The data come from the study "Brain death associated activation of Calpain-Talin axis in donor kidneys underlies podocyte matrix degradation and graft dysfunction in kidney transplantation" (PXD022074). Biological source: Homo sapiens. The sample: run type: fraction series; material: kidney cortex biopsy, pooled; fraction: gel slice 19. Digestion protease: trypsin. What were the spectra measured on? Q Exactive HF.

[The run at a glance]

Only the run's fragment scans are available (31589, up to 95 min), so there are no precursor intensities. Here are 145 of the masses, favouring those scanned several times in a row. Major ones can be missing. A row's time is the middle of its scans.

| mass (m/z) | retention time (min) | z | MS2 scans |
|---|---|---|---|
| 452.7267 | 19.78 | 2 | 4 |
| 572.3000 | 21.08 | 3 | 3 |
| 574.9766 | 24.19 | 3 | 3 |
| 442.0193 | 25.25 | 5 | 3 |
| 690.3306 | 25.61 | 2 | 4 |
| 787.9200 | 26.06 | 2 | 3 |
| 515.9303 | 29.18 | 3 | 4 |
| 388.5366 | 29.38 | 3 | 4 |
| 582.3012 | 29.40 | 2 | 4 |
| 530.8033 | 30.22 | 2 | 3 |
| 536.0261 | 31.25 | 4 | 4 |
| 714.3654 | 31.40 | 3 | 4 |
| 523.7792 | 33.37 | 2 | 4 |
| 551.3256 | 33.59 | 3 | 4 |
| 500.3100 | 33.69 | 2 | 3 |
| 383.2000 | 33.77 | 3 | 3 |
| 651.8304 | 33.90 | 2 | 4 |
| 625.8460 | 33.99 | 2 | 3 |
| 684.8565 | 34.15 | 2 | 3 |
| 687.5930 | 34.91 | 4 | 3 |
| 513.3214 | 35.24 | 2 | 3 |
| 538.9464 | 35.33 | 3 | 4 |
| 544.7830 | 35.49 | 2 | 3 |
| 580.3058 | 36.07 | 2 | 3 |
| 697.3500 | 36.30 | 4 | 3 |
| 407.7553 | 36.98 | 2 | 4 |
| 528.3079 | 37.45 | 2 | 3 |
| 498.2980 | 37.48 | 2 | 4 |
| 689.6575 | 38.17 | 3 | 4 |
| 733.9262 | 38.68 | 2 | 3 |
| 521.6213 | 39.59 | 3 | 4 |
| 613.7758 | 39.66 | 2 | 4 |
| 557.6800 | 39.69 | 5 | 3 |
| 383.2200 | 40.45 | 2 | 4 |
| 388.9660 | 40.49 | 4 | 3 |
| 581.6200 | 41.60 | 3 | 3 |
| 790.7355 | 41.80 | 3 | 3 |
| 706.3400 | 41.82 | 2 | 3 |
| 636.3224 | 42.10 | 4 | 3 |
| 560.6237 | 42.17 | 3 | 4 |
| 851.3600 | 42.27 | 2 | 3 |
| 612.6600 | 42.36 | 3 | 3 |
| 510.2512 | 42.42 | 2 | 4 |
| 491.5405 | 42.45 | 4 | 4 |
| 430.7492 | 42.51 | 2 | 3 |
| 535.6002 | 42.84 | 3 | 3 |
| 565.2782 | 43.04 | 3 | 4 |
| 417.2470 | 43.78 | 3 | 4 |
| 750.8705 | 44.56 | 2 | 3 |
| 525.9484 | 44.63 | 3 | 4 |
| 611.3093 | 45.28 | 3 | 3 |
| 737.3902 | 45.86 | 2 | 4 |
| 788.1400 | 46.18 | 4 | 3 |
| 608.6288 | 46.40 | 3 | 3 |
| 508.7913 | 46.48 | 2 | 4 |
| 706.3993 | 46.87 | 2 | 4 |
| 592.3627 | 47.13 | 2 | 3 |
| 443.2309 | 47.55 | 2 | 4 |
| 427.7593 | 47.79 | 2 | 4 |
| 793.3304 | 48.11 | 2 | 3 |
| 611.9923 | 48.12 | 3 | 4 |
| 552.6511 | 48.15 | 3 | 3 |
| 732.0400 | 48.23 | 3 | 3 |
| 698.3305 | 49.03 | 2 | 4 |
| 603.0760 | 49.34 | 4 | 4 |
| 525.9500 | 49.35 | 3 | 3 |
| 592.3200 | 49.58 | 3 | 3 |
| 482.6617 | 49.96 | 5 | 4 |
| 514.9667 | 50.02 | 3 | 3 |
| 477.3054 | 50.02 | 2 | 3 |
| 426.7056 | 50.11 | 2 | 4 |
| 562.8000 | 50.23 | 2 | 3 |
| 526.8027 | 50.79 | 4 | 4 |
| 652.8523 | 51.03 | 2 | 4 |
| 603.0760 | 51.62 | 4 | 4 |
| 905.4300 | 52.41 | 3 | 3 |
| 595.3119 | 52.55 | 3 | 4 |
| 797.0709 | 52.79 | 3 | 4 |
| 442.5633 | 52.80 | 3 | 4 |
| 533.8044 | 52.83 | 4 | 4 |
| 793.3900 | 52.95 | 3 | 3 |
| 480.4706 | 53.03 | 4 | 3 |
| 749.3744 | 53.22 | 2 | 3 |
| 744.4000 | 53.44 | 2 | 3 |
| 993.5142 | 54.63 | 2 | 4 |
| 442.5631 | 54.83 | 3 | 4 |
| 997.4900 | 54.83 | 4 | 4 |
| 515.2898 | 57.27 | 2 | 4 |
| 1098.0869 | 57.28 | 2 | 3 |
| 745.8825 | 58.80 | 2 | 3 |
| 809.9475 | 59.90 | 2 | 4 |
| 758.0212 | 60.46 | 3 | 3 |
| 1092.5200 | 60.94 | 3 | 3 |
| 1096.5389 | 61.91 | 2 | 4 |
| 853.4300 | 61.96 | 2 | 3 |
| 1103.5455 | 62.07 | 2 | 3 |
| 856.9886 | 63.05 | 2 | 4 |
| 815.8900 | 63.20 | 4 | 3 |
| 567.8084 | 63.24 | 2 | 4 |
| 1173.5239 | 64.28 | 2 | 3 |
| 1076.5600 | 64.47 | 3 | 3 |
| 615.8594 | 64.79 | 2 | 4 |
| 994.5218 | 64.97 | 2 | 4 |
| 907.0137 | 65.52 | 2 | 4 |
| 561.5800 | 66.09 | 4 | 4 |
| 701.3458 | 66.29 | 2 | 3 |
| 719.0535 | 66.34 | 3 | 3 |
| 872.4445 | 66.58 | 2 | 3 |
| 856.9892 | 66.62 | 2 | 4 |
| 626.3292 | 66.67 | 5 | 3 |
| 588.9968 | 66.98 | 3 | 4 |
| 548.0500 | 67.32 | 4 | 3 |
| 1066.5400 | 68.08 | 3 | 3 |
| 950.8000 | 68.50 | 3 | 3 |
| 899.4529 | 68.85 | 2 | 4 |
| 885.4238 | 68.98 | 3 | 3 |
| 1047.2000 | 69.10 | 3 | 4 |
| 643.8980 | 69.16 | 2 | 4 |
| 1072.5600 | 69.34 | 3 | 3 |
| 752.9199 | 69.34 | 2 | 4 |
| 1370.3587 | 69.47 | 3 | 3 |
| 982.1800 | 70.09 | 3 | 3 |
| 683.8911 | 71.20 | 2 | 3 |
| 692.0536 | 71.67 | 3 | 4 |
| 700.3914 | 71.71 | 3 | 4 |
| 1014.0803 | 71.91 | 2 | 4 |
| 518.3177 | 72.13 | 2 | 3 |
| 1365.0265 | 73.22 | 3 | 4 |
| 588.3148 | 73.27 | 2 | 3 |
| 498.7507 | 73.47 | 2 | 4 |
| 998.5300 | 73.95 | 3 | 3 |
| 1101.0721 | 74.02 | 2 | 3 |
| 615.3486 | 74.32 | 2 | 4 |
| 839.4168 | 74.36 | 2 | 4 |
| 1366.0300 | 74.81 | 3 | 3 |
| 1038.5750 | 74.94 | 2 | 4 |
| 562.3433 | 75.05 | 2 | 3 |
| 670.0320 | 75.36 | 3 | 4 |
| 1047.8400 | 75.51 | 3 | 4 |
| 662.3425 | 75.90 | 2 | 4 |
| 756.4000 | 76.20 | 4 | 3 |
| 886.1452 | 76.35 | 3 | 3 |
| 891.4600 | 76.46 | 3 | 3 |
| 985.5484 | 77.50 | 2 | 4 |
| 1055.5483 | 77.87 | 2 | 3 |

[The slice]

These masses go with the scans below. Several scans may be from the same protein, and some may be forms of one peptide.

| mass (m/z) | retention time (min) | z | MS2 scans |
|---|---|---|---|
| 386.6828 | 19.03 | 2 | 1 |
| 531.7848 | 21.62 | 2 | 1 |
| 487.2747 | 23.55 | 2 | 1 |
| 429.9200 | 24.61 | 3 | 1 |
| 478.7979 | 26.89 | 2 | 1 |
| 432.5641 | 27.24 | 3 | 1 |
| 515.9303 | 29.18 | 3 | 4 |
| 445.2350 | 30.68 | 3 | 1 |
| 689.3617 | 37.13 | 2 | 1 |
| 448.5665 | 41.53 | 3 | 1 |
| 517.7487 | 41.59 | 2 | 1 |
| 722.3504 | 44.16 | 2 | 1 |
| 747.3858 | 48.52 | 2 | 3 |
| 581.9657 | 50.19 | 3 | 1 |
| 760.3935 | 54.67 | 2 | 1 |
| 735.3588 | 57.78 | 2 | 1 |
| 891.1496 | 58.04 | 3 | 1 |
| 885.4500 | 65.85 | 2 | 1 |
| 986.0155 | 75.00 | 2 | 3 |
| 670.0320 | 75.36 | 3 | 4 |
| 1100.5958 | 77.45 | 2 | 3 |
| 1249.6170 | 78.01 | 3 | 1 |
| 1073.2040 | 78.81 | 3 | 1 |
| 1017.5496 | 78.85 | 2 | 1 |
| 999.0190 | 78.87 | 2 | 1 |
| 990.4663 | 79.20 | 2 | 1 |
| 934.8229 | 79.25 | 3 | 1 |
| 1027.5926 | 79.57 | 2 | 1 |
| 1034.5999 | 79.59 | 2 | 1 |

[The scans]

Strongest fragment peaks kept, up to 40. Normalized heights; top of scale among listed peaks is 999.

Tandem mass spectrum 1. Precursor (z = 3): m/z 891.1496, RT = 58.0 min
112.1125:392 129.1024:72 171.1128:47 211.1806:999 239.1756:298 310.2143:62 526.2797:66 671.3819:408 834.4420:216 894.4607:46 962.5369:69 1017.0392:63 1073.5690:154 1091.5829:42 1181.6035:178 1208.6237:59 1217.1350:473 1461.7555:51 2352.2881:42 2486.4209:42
Assignment: (+26)-VIATDINESKLQELEKYPGIQTR 0.35; or anything else 0.65
From: Dehydrogenase/reductase SDR family member 6 (BDH2, Q9BUT1), if the peptide is right
Peak assignments:
171.1128,internal GI
211.1806,a2
239.1756,b2
310.2143,b3
526.2797,b5
671.3819,y6
834.4420,y7
962.5369,y8
1017.0392,y17++
1073.5690,y18++
1091.5829,y9
1181.6035,y20++
1208.6237,y21-NH3++
1217.1350,y21++
1461.7555,y12

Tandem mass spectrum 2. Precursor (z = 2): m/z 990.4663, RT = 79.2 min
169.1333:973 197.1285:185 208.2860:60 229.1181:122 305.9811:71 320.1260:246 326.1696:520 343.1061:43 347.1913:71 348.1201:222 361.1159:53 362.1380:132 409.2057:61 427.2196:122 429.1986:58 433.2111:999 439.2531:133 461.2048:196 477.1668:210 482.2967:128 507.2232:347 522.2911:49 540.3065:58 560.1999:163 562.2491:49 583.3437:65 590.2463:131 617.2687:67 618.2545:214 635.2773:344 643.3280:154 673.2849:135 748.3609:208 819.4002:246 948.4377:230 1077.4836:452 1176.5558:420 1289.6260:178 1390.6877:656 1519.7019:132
Assignment: IC(triox)PVETLVEEAIQC(cam)AEK 0.85; or anything else 0.15
From: Enoyl-CoA hydratase, mitochondrial (ECHS1, P30084)
Peak assignments:
169.1333,internal PV-CO
197.1285,internal PV
229.1181,internal VE
326.1696,internal PVE
343.1061,internal C(cam)AE-H2O
347.1913,y3
348.1201,internal C(triox)PV
361.1159,internal C(cam)AE
362.1380,b3
427.2196,internal PVET
429.1986,internal VEEA
433.2111,a4
461.2048,b4
477.1668,internal C(triox)PVE
507.2232,y4
562.2491,a5
590.2463,b5
617.2687,y5-H2O
618.2545,y5-NH3
635.2773,y5
673.2849,b6-H2O
748.3609,y6
819.4002,y7
948.4377,y8
1077.4836,y9
1176.5558,y10
1289.6260,y11
1390.6877,y12
1519.7019,y13

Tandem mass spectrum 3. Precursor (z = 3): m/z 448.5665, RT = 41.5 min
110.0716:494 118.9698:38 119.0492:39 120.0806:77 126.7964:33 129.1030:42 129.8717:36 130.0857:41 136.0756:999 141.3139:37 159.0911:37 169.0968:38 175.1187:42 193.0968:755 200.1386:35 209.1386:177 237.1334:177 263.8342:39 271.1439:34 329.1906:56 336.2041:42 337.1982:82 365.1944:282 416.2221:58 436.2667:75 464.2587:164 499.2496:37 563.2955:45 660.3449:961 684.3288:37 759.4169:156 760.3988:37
Assignment: GYGAVHVPFSPGR 0.99
From: B9 domain-containing protein 1 (B9D1, Q9UPM9)
Peak assignments:
110.0716,immonium H
120.0806,immonium F
136.0756,immonium Y
175.1187,y1
193.0968,a2
209.1386,internal VH-CO
237.1334,internal VH
329.1906,y3
336.2041,internal VHV
365.1944,internal GAVH
416.2221,y4
499.2496,b10-H2O++
563.2955,y5
660.3449,y6
759.4169,y7

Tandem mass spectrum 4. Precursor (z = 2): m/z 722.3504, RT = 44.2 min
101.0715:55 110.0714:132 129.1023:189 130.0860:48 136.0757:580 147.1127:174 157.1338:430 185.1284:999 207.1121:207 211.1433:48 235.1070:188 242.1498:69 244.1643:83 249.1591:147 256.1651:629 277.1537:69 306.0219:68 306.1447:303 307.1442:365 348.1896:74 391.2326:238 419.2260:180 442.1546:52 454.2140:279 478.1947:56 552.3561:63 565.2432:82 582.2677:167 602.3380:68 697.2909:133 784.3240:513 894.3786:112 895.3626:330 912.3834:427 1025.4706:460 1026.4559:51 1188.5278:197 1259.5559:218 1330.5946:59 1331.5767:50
Assignment: IAAYLQSDQFC(cam)K 0.99
From: Glutathione S-transferase Mu 3 (GSTM3, P21266)
Peak assignments:
101.0715,immonium Q
129.1023,y1-H2O
130.0860,y1-NH3
136.0757,immonium Y
147.1127,y1
157.1338,a2
185.1284,b2
207.1121,internal AY-CO
235.1070,internal AY
242.1498,internal LQ
249.1591,internal YL-CO
256.1651,b3
277.1537,internal YL
306.1447,internal AAY
307.1442,y2
348.1896,internal AYL
391.2326,a4
419.2260,b4
454.2140,y3
478.1947,internal SDQF
565.2432,y4-NH3
582.2677,y4
697.2909,y5
784.3240,y6
894.3786,y7-H2O
895.3626,y7-NH3
912.3834,y7
1025.4706,y8
1188.5278,y9
1259.5559,y10
1330.5946,y11

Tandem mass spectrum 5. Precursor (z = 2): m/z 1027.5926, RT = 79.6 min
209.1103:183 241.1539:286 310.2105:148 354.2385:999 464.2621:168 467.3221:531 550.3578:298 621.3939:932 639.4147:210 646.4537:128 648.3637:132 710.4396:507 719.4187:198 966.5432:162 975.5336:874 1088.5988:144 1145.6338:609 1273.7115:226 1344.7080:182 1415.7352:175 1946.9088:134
Assignment: (fo)-VIILTAAAQGIGQAAALAFAR 0.90
From: Dehydrogenase/reductase SDR family member 6 (BDH2, Q9BUT1)
Peak assignments:
241.1539,b2
354.2385,b3
464.2621,y4
467.3221,b4
550.3578,b5-H2O
621.3939,b6-H2O
639.4147,b6
710.4396,b7
719.4187,y7
966.5432,b10
975.5336,y10
1145.6338,y12
1273.7115,y13

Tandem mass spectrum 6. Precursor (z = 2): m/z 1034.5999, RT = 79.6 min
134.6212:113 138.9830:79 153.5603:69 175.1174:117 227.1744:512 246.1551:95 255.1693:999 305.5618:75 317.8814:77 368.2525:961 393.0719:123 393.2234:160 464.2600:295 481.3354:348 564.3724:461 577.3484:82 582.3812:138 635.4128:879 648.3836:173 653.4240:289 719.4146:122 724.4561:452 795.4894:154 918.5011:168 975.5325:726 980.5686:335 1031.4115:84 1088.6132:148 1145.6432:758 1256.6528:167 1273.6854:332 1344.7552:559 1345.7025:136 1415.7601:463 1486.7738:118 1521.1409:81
Compared with scan 5, this peptide measures about 14.01 Da heavier. Recurring here: scan 5's y4, y7, y10, y12 and y13. Moved by the same mass: scan 5's b2 to 255.1693, b3 to 368.2525, b4 to 481.3354, b6 to 653.4240, b7 to 724.4561.
Assignment: (ac)-VIILTAAAQGIGQAAALAFAR 0.90
From: Dehydrogenase/reductase SDR family member 6 (BDH2, Q9BUT1)
Peak assignments:
175.1174,y1
227.1744,a2
246.1551,y2
255.1693,b2
368.2525,b3
393.2234,y3
464.2600,y4
481.3354,b4
564.3724,b5-H2O
577.3484,y5
582.3812,b5
635.4128,b6-H2O
648.3836,y6
653.4240,b6
719.4146,y7
724.4561,b7
795.4894,b8
918.5011,y9
975.5325,y10
980.5686,b10
1088.6132,y11
1145.6432,y12
1256.6528,y13-NH3
1273.6854,y13
1344.7552,y14
1415.7601,y15

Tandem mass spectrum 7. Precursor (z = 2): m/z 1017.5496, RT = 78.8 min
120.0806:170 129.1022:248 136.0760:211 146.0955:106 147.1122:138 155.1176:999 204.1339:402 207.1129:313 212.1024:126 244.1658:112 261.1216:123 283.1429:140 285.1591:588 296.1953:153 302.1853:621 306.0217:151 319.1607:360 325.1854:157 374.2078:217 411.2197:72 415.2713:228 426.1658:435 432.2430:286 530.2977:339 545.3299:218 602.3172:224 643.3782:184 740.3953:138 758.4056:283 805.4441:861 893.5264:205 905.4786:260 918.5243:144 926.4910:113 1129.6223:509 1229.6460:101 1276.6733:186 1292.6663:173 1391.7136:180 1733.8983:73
Assignment: (+26)-FKLDLDFPNLPYLLDGK 0.85; or anything else 0.15
From: Glutathione S-transferase Mu 3 (GSTM3, P21266)
Peak assignments:
120.0806,immonium F
129.1022,y1-H2O
136.0760,immonium Y
146.0955,a1
147.1122,y1
204.1339,y2
212.1024,internal PN
261.1216,internal PY
285.1591,b2-NH3
302.1853,b2
319.1607,y3
325.1854,internal PNL
374.2078,internal LPY
415.2713,b3
432.2430,y4
530.2977,b4
545.3299,y5
602.3172,internal PYLLD
643.3782,b5
740.3953,b6-H2O
758.4056,b6
805.4441,y7
905.4786,b7
918.5243,y8
1129.6223,y10
1229.6460,b10
1391.7136,y12

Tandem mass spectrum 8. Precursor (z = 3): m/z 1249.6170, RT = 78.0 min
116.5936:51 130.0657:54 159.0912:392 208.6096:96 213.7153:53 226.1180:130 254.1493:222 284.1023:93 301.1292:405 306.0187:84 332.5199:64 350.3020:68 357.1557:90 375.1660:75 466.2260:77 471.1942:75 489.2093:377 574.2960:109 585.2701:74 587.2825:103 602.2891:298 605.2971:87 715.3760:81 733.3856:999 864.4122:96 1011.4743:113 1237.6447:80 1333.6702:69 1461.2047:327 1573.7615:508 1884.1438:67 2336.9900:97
Assignment: TSWNIPQPGEGDVREEALSTGGLDLIFMPGLGFDK 0.60; or anything else 0.40
From: 5-formyltetrahydrofolate cyclo-ligase (MTHFS, P49914), if the peptide is right
Peak assignments:
159.0912,immonium W
226.1180,internal PQ
301.1292,internal WN
357.1557,b3-H2O
375.1660,b3
466.2260,y4
471.1942,b4-H2O
489.2093,b4
574.2960,a5
585.2701,b5-NH3
587.2825,internal PGLGFD
602.2891,b5
715.3760,y7-H2O
733.3856,y7
864.4122,y8
1011.4743,y9
1237.6447,y11

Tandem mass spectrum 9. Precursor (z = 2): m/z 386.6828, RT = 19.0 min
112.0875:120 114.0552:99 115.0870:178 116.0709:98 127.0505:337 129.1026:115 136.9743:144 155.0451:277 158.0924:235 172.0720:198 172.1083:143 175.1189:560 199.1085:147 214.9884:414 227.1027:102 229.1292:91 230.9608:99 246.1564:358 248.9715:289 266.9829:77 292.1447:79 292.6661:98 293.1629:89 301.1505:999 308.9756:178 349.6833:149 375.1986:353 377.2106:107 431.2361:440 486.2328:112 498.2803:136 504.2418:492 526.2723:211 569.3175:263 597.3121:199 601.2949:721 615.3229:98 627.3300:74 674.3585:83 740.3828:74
Assignment: GNPEEAR 0.99
From: Dehydrogenase/reductase SDR family member 6 (BDH2, Q9BUT1)
Peak assignments:
112.0875,immonium R-NH3
155.0451,b2-NH3
158.0924,y1-NH3
172.0720,b2
175.1189,y1
199.1085,internal PE-CO
227.1027,internal PE
229.1292,y2-NH3
246.1564,y2
292.1447,y5-H2O++
301.1505,y5++
375.1986,y3
486.2328,y4-H2O
504.2418,y4
601.2949,y5

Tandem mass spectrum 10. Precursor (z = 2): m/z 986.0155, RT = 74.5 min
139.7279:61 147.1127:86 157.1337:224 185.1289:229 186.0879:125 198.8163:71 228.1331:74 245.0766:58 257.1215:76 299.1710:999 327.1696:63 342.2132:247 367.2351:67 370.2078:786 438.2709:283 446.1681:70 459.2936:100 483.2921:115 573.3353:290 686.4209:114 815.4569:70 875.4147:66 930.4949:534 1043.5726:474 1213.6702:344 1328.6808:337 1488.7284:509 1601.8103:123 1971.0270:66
Assignment: ALNALC(cam)DGLIDELNQALK 0.99
From: Enoyl-CoA hydratase, mitochondrial (ECHS1, P30084)
Peak assignments:
147.1127,y1
157.1337,a2
185.1289,b2
186.0879,internal NA
228.1331,internal LN
245.0766,internal DE
299.1710,b3
342.2132,a4
370.2078,b4
446.1681,internal LC(cam)DG
459.2936,y4
483.2921,b5
573.3353,y5
686.4209,y6
815.4569,y7
930.4949,y8
1043.5726,y9
1213.6702,y11
1328.6808,y12
1488.7284,y13
1601.8103,y14
1971.0270,p

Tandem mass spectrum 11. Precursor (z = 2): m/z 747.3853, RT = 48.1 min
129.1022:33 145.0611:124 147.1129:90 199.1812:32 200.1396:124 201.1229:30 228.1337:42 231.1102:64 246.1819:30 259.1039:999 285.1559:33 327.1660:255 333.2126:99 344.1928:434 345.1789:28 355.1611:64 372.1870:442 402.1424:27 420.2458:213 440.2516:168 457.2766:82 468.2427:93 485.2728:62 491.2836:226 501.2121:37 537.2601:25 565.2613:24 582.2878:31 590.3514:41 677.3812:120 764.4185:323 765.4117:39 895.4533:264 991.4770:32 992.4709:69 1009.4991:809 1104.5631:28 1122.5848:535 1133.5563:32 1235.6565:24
Assignment: SGNIINMSSVASSVK 0.99
From: Dehydrogenase/reductase SDR family member 6 (BDH2, Q9BUT1)
Peak assignments:
129.1022,y1-H2O
145.0611,b2
147.1129,y1
200.1396,internal NI-CO
228.1337,internal NI
231.1102,a3
246.1819,y2
259.1039,b3
285.1559,internal GNI
333.2126,y3
344.1928,a4
345.1789,internal SSVA
355.1611,b4-NH3
372.1870,b4
420.2458,y4
457.2766,a5
468.2427,b5-NH3
485.2728,b5
491.2836,y5
582.2878,b6-NH3
590.3514,y6
677.3812,y7
764.4185,y8
895.4533,y9
992.4709,y10-NH3
1009.4991,y10
1104.5631,y11-H2O
1122.5848,y11
1235.6565,y12

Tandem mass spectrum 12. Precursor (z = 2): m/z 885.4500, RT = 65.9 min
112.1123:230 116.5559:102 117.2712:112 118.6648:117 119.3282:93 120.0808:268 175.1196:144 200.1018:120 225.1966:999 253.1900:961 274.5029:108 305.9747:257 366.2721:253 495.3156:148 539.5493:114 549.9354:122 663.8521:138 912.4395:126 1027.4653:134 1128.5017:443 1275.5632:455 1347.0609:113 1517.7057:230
Assignment: (+26)-LLLEFTDTSYEEKR 0.85; or anything else 0.15
From: Glutathione S-transferase Mu 3 (GSTM3, P21266)
Peak assignments:
112.1123,a1
120.0808,immonium F
175.1196,y1
225.1966,a2
253.1900,b2
366.2721,b3
495.3156,b4
912.4395,y7
1027.4653,y8
1128.5017,y9
1517.7057,y12

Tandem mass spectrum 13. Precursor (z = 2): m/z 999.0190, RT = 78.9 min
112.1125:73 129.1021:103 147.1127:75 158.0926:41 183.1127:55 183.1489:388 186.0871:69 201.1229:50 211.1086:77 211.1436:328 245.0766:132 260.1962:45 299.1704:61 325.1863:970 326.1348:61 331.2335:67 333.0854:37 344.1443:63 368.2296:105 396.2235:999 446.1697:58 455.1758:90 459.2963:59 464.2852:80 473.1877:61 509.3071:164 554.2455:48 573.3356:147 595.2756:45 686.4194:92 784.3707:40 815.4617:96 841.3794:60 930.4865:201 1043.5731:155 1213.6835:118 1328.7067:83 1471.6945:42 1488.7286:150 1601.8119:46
Compared with scan 10, the neutral mass is about 26.01 Da heavier. Recurring here: that scan's y6, y7, y8, y9, y11, y12, y13 and y14. Shifted by that mass: that scan's b3 to 325.1863, b4 to 396.2235, b5 to 509.3071.
Assignment: (+26)-ALNALC(cam)DGLIDELNQALK 0.90
From: Enoyl-CoA hydratase, mitochondrial (ECHS1, P30084)
Peak assignments:
129.1021,y1-H2O
147.1127,y1
158.0926,internal NA-CO
183.1489,a2
186.0871,internal NA
211.1436,b2
245.0766,internal DE
260.1962,y2
299.1704,internal LNA
325.1863,b3
331.2335,y3
333.0854,internal C(cam)DG
368.2296,a4
396.2235,b4
446.1697,internal LC(cam)DG
459.2963,y4
509.3071,b5
573.3356,y5
686.4194,y6
784.3707,b7
815.4617,y7
841.3794,b8
930.4865,y8
1043.5731,y9
1213.6835,y11
1328.7067,y12
1471.6945,y13-NH3
1488.7286,y13
1601.8119,y14

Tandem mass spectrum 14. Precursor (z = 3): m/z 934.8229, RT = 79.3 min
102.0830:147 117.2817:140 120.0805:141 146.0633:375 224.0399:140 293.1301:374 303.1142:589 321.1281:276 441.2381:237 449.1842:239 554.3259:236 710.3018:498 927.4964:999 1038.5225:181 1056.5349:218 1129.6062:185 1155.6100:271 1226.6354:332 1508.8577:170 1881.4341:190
Assignment: (ac)-MFQNFPTELLLSLAVEPLTANFHK 0.40; or anything else 0.60
From: Gamma-glutamyl hydrolase (GGH, Q92820), if the peptide is right
Peak assignments:
120.0805,immonium F
146.0633,a1
293.1301,a2
303.1142,b2-H2O
321.1281,b2
449.1842,b3
710.3018,b5
927.4964,y8
1038.5225,y9-H2O
1056.5349,y9
1155.6100,y10
1226.6354,y11

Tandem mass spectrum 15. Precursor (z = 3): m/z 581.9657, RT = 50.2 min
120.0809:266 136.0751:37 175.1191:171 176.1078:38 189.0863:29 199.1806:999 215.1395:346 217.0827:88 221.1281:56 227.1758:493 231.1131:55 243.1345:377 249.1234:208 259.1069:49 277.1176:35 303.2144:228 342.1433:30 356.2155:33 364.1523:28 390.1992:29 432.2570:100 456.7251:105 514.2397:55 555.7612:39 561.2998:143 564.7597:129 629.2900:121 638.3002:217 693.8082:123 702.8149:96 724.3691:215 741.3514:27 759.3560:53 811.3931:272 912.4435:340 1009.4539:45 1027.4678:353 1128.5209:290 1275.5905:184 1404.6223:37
Against scan 12, this peptide measures about 26.01 Da lighter. Recurring here: that scan's y1, y7, y8 and y9. Shifted by that mass: that scan's b2 to 227.1758.
Assignment: LLLEFTDTSYEEKR 0.99
From: Glutathione S-transferase Mu 3 (GSTM3, P21266)
Peak assignments:
120.0809,immonium F
136.0751,immonium Y
175.1191,y1
189.0863,internal TS
199.1806,a2
215.1395,internal LE-CO
217.0827,internal TD
221.1281,internal FT-CO
227.1758,b2
231.1131,internal FT-H2O
243.1345,internal LE
249.1234,internal FT
259.1069,internal EF-H2O
277.1176,internal EF
303.2144,y2
356.2155,internal LLE
364.1523,internal FTD
432.2570,y3
456.7251,y7++
514.2397,y8++
555.7612,y9-H2O++
561.2998,y4
564.7597,y9++
629.2900,y10-H2O++
638.3002,y10++
693.8082,y11-H2O++
702.8149,y11++
724.3691,y5
759.3560,y12++
811.3931,y6
912.4435,y7
1009.4539,y8-H2O
1027.4678,y8
1128.5209,y9
1275.5905,y10
1404.6223,y11

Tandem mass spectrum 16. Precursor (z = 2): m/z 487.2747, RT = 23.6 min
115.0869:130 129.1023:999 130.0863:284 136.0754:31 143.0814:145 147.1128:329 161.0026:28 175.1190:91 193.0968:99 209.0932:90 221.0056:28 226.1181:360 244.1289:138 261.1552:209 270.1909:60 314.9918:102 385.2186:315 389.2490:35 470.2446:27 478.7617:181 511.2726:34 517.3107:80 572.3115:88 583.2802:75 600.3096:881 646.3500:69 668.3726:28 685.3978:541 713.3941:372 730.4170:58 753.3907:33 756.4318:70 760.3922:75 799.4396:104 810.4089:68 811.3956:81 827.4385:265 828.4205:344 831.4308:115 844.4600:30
Assignment: RIDTNLNK 0.99
From: Succinate dehydrogenase [ubiquinone] iron-sulfur subunit, mitochondrial (SDHB, P21912)
Peak assignments:
129.1023,y1-H2O
130.0863,y1-NH3
147.1128,y1
244.1289,y2-NH3
261.1552,y2
270.1909,b2
385.2186,b3
478.7617,p-NH3++
572.3115,a5
583.2802,b5-NH3
600.3096,b5
685.3978,a6
713.3941,b6
799.4396,a7
810.4089,b7-NH3
827.4385,b7

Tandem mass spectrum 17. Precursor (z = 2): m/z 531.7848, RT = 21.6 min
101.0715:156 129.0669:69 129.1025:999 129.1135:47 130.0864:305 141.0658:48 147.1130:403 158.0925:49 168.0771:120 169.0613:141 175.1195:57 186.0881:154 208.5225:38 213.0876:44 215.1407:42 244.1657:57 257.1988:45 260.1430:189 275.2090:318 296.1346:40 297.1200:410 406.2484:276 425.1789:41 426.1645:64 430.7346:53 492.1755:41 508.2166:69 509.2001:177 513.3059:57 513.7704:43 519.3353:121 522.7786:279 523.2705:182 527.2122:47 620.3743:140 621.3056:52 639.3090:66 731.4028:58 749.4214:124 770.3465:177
Assignment: QGQETIMKK 0.99
From: Sialate O-acetylesterase (SIAE, Q9HAT2)
Peak assignments:
101.0715,a1
129.1025,y1-H2O
130.0864,y1-NH3
147.1130,y1
158.0925,a2
168.0771,b2-H2O
169.0613,b2-NH3
186.0881,b2
215.1407,internal TI
257.1988,y2-H2O
260.1430,internal MK
275.2090,y2
296.1346,b3-H2O
297.1200,b3-NH3
406.2484,y3
425.1789,b4-H2O
426.1645,b4-NH3
430.7346,y7-NH3++
519.3353,y4
522.7786,p-H2O++
523.2705,p-NH3++
527.2122,b5-NH3
620.3743,y5
639.3090,b6-H2O
731.4028,y6-H2O
749.4214,y6
770.3465,b7-H2O

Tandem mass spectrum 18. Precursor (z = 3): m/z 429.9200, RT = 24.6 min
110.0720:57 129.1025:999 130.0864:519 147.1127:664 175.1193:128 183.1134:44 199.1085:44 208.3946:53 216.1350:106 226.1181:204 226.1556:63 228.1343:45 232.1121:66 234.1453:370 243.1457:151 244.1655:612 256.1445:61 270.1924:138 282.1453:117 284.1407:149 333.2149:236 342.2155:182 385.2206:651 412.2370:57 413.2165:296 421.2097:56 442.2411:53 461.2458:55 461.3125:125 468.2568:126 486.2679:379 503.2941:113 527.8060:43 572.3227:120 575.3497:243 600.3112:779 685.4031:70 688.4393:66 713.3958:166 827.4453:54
Compared with scan 16, this peptide measures about 314.20 Da heavier. The peaks in common include scan 16's b2, b3, b5, b6, b7 and y1. Moved by the same mass: that scan's y2 to 575.3497 (y5 here).
Assignment: RIDTNLNKVSK 0.90
From: Succinate dehydrogenase [ubiquinone] iron-sulfur subunit, mitochondrial (SDHB, P21912)
Peak assignments:
129.1025,y1-H2O
130.0864,y1-NH3
147.1127,y1
216.1350,y2-H2O
228.1343,internal NL
234.1453,y2
243.1457,internal NK
270.1924,b2
333.2149,y3
342.2155,internal NKV
385.2206,b3
461.3125,y4
468.2568,b4-H2O
486.2679,b4
527.8060,b9++
575.3497,y5
600.3112,b5
685.4031,a6
688.4393,y6
713.3958,b6
827.4453,b7

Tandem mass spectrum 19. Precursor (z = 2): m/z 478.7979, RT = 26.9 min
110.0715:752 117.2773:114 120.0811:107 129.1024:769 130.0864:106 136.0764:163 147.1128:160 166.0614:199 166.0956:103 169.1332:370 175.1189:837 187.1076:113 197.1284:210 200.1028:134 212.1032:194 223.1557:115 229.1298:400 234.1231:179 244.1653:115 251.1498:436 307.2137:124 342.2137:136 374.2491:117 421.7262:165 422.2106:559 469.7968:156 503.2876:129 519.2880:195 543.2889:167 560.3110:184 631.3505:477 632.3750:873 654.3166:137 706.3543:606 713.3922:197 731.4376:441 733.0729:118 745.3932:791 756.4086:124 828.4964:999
Assignment: KPVLSVSAR 0.99
From: Cyclin-dependent kinase 2-interacting protein (CINP, Q9BW66)
Peak assignments:
175.1189,y1
229.1298,y2-NH3
307.2137,b3-H2O
469.7968,p-H2O++
519.2880,y5
632.3750,y6
731.4376,y7
828.4964,y8

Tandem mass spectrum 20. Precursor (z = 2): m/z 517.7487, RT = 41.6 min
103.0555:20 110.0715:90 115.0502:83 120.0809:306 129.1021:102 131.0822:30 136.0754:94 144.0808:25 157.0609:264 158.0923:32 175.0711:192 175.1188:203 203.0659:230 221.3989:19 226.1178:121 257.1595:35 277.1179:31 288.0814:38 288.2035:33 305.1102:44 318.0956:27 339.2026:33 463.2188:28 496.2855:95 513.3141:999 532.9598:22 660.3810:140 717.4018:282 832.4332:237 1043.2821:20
Assignment: SDDGFPQIR 0.99
From: Sialate O-acetylesterase (SIAE, Q9HAT2)
Peak assignments:
120.0809,immonium F
158.0923,y1-NH3
175.0711,a2
175.1188,y1
203.0659,b2
226.1178,internal PQ
257.1595,y4++
288.0814,internal DDG
288.2035,y2
318.0956,b3
339.2026,internal PQI
496.2855,y4-NH3
513.3141,y4
660.3810,y5
717.4018,y6
832.4332,y7

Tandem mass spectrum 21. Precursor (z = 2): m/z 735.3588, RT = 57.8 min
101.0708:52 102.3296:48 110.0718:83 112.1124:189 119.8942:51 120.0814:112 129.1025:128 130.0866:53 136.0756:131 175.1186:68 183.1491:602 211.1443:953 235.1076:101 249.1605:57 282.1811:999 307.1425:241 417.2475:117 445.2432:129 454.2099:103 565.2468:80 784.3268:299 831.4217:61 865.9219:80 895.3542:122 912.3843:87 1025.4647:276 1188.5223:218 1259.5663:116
Compared with scan 4, this peptide measures about 26.02 Da heavier. The peaks in common include that scan's y2, y3, y6, y7, y8, y9 and y10. Shifted by that mass: that scan's b2 to 211.1443, b3 to 282.1811, b4 to 445.2432.
Assignment: (+26)-IAAYLQSDQFC(cam)K 0.85; or anything else 0.15
From: Glutathione S-transferase Mu 3 (GSTM3, P21266)
Peak assignments:
101.0708,immonium Q
112.1124,a1
120.0814,immonium F
129.1025,y1-H2O
130.0866,y1-NH3
136.0756,immonium Y
183.1491,a2
211.1443,b2
235.1076,internal AY
282.1811,b3
307.1425,y2
417.2475,a4
445.2432,b4
454.2099,y3
565.2468,y4-NH3
784.3268,y6
895.3542,y7-NH3
912.3843,y7
1025.4647,y8
1188.5223,y9
1259.5663,y10

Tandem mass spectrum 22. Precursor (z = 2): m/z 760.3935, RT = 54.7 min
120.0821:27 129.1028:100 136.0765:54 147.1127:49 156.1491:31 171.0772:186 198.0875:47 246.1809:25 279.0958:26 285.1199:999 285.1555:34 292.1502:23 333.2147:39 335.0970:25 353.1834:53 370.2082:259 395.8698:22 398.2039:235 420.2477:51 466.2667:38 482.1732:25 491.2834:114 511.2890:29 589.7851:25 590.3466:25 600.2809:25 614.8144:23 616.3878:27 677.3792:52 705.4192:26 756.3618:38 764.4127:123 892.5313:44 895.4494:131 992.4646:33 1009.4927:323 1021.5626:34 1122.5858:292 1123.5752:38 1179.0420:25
Compared with scan 11, the neutral mass is about 26.02 Da heavier. The peaks in common include scan 11's y4, y5, y6, y7, y8, y9, y10 and y11. Moved by the same mass: that scan's b2 to 171.0772, b3 to 285.1199, b4 to 398.2039, b5 to 511.2890.
Assignment: (+26)-SGNIINMSSVASSVK 0.85; or anything else 0.15
From: Dehydrogenase/reductase SDR family member 6 (BDH2, Q9BUT1)
Peak assignments:
129.1028,y1-H2O
147.1127,y1
171.0772,b2
246.1809,y2
285.1199,b3
285.1555,internal GNI
333.2147,y3
370.2082,a4
398.2039,b4
420.2477,y4
491.2834,y5
511.2890,b5
590.3466,y6
677.3792,y7
756.3618,b7
764.4127,y8
895.4494,y9
992.4646,y10-NH3
1009.4927,y10
1122.5858,y11

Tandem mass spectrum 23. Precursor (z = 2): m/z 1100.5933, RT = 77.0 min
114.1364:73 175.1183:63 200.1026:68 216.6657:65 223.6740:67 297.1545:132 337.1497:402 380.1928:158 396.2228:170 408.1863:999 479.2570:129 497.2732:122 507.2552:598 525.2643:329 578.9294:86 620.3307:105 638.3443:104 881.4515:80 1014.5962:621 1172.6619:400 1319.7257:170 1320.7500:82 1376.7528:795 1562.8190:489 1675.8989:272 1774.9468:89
Assignment: EPAGAVIWGFGTPGATVTVTLR 0.90
From: Sialate O-acetylesterase (SIAE, Q9HAT2)
Peak assignments:
175.1183,y1
200.1026,internal AGA
297.1545,internal PAGA
337.1497,b4-H2O
396.2228,internal PAGAV
408.1863,b5-H2O
497.2732,a6
507.2552,b6-H2O
525.2643,b6
620.3307,b7-H2O
638.3443,b7
881.4515,b9
1014.5962,y10
1172.6619,y12
1319.7257,y13
1376.7528,y14
1562.8190,y15
1675.8989,y16

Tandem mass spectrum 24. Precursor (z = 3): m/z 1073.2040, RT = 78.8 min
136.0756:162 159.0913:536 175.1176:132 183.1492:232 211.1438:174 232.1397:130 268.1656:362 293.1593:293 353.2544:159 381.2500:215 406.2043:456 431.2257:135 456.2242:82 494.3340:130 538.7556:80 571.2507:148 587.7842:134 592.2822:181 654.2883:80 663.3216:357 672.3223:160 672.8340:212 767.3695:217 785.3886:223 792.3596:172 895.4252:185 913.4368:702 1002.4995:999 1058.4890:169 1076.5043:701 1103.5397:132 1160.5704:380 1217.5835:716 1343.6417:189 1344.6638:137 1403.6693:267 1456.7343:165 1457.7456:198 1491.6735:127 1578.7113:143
Assignment: (ac)-HLYDTLQYPIGLIASSWGGTPIEAWSSGR 0.85; or anything else 0.15
From: Sialate O-acetylesterase (SIAE, Q9HAT2)
Peak assignments:
136.0756,immonium Y
159.0913,immonium W
175.1176,y1
183.1492,internal PI-CO
211.1438,internal PI
232.1397,y2
268.1656,internal PIG
293.1593,b2
381.2500,internal PIGL
406.2043,y4
431.2257,internal YPIG
456.2242,b3
494.3340,internal PIGLI
538.7556,b8++
571.2507,b4
592.2822,y5
654.2883,b5-H2O
663.3216,y6
672.3223,b11++
767.3695,b6-H2O
785.3886,b6
792.3596,y7
895.4252,b7-H2O
913.4368,b7
1002.4995,y9
1058.4890,b8-H2O
1076.5043,b8
1103.5397,y10
1160.5704,y11
1217.5835,y12
1343.6417,b11
1403.6693,y13
1456.7343,b12
1457.7456,b12 M+1

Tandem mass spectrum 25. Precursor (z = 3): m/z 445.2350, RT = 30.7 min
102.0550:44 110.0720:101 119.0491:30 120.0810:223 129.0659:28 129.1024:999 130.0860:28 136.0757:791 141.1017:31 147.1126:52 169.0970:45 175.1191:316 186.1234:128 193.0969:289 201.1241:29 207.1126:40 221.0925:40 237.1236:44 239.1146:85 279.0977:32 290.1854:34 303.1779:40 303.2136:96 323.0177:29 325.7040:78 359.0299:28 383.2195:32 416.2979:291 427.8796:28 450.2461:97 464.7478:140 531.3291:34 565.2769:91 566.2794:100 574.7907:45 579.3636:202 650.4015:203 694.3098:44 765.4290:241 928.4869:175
Assignment: GKGYYDAYLKR 0.99
From: 5-formyltetrahydrofolate cyclo-ligase (MTHFS, P49914)
Peak assignments:
136.0757,immonium Y
169.0970,b2-NH3
175.1191,y1
186.1234,b2
193.0969,internal GY-CO
221.0925,internal GY
279.0977,internal YD
290.1854,y4++
303.2136,y2
325.7040,y5++
383.2195,y6++
416.2979,y3
464.7478,y7++
566.2794,y9-NH3++
574.7907,y9++
579.3636,y4
650.4015,y5
765.4290,y6
928.4869,y7

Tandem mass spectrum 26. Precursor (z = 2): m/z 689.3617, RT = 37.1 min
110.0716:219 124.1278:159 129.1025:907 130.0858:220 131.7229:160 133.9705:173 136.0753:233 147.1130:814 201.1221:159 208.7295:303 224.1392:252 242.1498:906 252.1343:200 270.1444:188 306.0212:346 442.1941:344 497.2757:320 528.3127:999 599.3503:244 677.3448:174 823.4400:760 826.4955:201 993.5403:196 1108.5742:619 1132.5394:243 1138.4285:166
Assignment: (ac)-NLDGISHAPNAVK 0.80; or anything else 0.20
From: Gamma-glutamyl hydrolase (GGH, Q92820), if the peptide is right
Peak assignments:
110.0716,immonium H
129.1025,y1-H2O
130.0858,y1-NH3
147.1130,y1
201.1221,internal IS
242.1498,a2
252.1343,b2-H2O
270.1444,b2
442.1941,b4
497.2757,y10++
528.3127,y5
599.3503,y6
823.4400,y8
993.5403,y10
1108.5742,y11
1132.5394,b11

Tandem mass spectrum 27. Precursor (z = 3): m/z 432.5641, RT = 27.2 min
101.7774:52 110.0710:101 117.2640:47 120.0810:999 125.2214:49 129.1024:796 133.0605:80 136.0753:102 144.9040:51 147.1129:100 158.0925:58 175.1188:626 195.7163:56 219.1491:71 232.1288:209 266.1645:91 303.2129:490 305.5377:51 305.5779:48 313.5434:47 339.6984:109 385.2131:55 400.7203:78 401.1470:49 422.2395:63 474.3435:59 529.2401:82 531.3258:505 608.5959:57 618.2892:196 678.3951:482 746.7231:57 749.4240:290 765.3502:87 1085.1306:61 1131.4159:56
Assignment: KEGMTAFVEKR 0.99
From: Enoyl-CoA hydratase, mitochondrial (ECHS1, P30084)
Peak assignments:
120.0810,immonium F
158.0925,y1-NH3
175.1188,y1
266.1645,y4++
303.2129,y2
339.6984,y5++
529.2401,b5-H2O
531.3258,y4
618.2892,b6
678.3951,y5
749.4240,y6
765.3502,b7

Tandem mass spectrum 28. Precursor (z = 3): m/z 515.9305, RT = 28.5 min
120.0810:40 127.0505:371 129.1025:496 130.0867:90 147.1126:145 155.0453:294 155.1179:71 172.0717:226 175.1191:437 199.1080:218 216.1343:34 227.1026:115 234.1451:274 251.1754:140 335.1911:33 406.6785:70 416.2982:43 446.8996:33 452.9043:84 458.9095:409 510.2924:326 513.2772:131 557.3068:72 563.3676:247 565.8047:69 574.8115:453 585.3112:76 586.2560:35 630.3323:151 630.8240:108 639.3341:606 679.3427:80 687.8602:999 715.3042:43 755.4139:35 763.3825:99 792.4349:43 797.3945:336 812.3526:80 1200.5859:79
Against scan 9, the neutral mass is about 773.42 Da heavier. Recurring here: scan 9's b2 and y1. Shifted by that mass, divided by the ion's charge: scan 9's y5++ to 687.8602 (y11++ here).
Assignment: GNPEEARNDFLKR 0.99
From: Dehydrogenase/reductase SDR family member 6 (BDH2, Q9BUT1)
Peak assignments:
120.0810,immonium F
155.0453,b2-NH3
172.0717,b2
175.1191,y1
199.1080,internal PE-CO
227.1026,internal PE
416.2982,y3
458.9095,y11+++
510.2924,y8++
563.3676,y4
565.8047,y9-H2O++
574.8115,y9++
630.3323,y10-H2O++
630.8240,y10-NH3++
639.3341,y10++
679.3427,y11-NH3++
687.8602,y11++
792.4349,y6

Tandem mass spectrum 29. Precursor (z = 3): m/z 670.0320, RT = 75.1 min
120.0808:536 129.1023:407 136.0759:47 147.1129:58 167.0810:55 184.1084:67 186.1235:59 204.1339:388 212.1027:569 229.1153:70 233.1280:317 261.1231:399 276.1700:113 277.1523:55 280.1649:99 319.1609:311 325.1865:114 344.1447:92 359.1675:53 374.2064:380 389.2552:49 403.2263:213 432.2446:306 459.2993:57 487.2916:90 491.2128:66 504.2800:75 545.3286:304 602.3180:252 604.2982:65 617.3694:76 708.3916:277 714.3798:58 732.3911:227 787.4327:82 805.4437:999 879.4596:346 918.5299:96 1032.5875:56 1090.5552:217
Against scan 7, the neutral mass is about 26.01 Da lighter. Recurring here: scan 7's y1, y2, y3, y4, y5, y7 and y8. Moved by the same mass: that scan's b2 to 276.1700, b3 to 389.2552, b4 to 504.2800, b5 to 617.3694, b6 to 732.3911.
Assignment: FKLDLDFPNLPYLLDGK 0.99
From: Glutathione S-transferase Mu 3 (GSTM3, P21266)
Peak assignments:
120.0808,immonium F
129.1023,y1-H2O
136.0759,immonium Y
147.1129,y1
184.1084,internal PN-CO
186.1235,b3-H2O++
204.1339,y2
212.1027,internal PN
233.1280,internal PY-CO
261.1231,internal PY
276.1700,b2
277.1523,internal YL
319.1609,y3
325.1865,internal PNL
344.1447,internal DLD
374.2064,internal LPY
389.2552,b3
403.2263,y7++
432.2446,y4
487.2916,internal LPYL
491.2128,internal DLDF
504.2800,b4
545.3286,y5
602.3180,b10++
617.3694,b5
708.3916,y6
714.3798,b6-H2O
732.3911,b6
787.4327,y7-H2O
805.4437,y7
879.4596,b7
918.5299,y8
1090.5552,b9

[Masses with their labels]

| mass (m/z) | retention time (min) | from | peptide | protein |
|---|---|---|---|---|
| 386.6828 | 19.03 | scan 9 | GNPEEAR | BDH2 |
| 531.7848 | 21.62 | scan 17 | QGQETIMKK | SIAE |
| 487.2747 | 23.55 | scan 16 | RIDTNLNK | SDHB |
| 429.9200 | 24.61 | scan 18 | RIDTNLNKVSK | SDHB |
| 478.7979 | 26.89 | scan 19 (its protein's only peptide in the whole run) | KPVLSVSAR | CINP (rests on one peptide) |
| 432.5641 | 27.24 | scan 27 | KEGMTAFVEKR | ECHS1 |
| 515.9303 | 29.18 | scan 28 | GNPEEARNDFLKR | BDH2 |
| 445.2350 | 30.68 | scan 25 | GKGYYDAYLKR | MTHFS |
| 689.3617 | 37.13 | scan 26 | (ac)-NLDGISHAPNAVK (uncertain) | GGH, if the peptide is right |
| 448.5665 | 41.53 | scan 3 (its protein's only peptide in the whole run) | GYGAVHVPFSPGR | B9D1 (rests on one peptide) |
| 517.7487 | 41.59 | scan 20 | SDDGFPQIR | SIAE |
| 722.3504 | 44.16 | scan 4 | IAAYLQSDQFC(cam)K | GSTM3 |
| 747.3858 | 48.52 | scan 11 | SGNIINMSSVASSVK | BDH2 |
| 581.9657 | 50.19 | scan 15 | LLLEFTDTSYEEKR | GSTM3 |
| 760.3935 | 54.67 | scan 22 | (+26)-SGNIINMSSVASSVK | BDH2 |
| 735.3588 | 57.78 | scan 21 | (+26)-IAAYLQSDQFC(cam)K | GSTM3 |
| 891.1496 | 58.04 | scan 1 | (+26)-VIATDINESKLQELEKYPGIQTR (only a guess) | BDH2, if the peptide is right |
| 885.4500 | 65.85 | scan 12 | (+26)-LLLEFTDTSYEEKR | GSTM3 |
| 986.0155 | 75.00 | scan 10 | ALNALC(cam)DGLIDELNQALK | ECHS1 |
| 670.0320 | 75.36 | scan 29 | FKLDLDFPNLPYLLDGK | GSTM3 |
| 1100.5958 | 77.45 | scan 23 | EPAGAVIWGFGTPGATVTVTLR | SIAE |
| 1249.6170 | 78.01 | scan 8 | TSWNIPQPGEGDVREEALSTGGLDLIFMPGLGFDK (uncertain) | MTHFS, if the peptide is right |
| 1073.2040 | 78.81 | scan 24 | (ac)-HLYDTLQYPIGLIASSWGGTPIEAWSSGR | SIAE |
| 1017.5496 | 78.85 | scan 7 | (+26)-FKLDLDFPNLPYLLDGK | GSTM3 |
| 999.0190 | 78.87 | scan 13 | (+26)-ALNALC(cam)DGLIDELNQALK | ECHS1 |
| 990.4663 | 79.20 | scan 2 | IC(triox)PVETLVEEAIQC(cam)AEK | ECHS1 |
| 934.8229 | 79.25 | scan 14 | (ac)-MFQNFPTELLLSLAVEPLTANFHK (only a guess) | GGH, if the peptide is right |
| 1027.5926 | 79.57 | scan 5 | (fo)-VIILTAAAQGIGQAAALAFAR | BDH2 |
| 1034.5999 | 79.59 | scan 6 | (ac)-VIILTAAAQGIGQAAALAFAR | BDH2 |

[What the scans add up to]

- Scans 2, 10, 13 and 27: 3 peptides of Enoyl-CoA hydratase, mitochondrial (ECHS1, P30084). These scans cover residues 57-74, 212-228 and 273-283 of its 290 residues.
- Scans 4, 7, 12, 15, 21 and 29: 3 peptides of Glutathione S-transferase Mu 3 (GSTM3, P21266). These scans cover residues 23-36, 55-71 and 198-209 of its 225 residues.
- Scans 5, 6, 9, 11, 22 and 28: 4 peptides of Dehydrogenase/reductase SDR family member 6 (BDH2, Q9BUT1). These scans cover residues 8-28, 125-139 and 193-205 of its 245 residues. Scan 1 may belong here too.
- Scans 16 and 18: 2 peptides of Succinate dehydrogenase [ubiquinone] iron-sulfur subunit, mitochondrial (SDHB, P21912). These scans cover residues 116-126 of its 280 residues.
- Scans 17, 20, 23 and 24: 4 peptides of Sialate O-acetylesterase (SIAE, Q9HAT2). These scans cover residues 41-71, 202-230 and 332-340 of its 523 residues.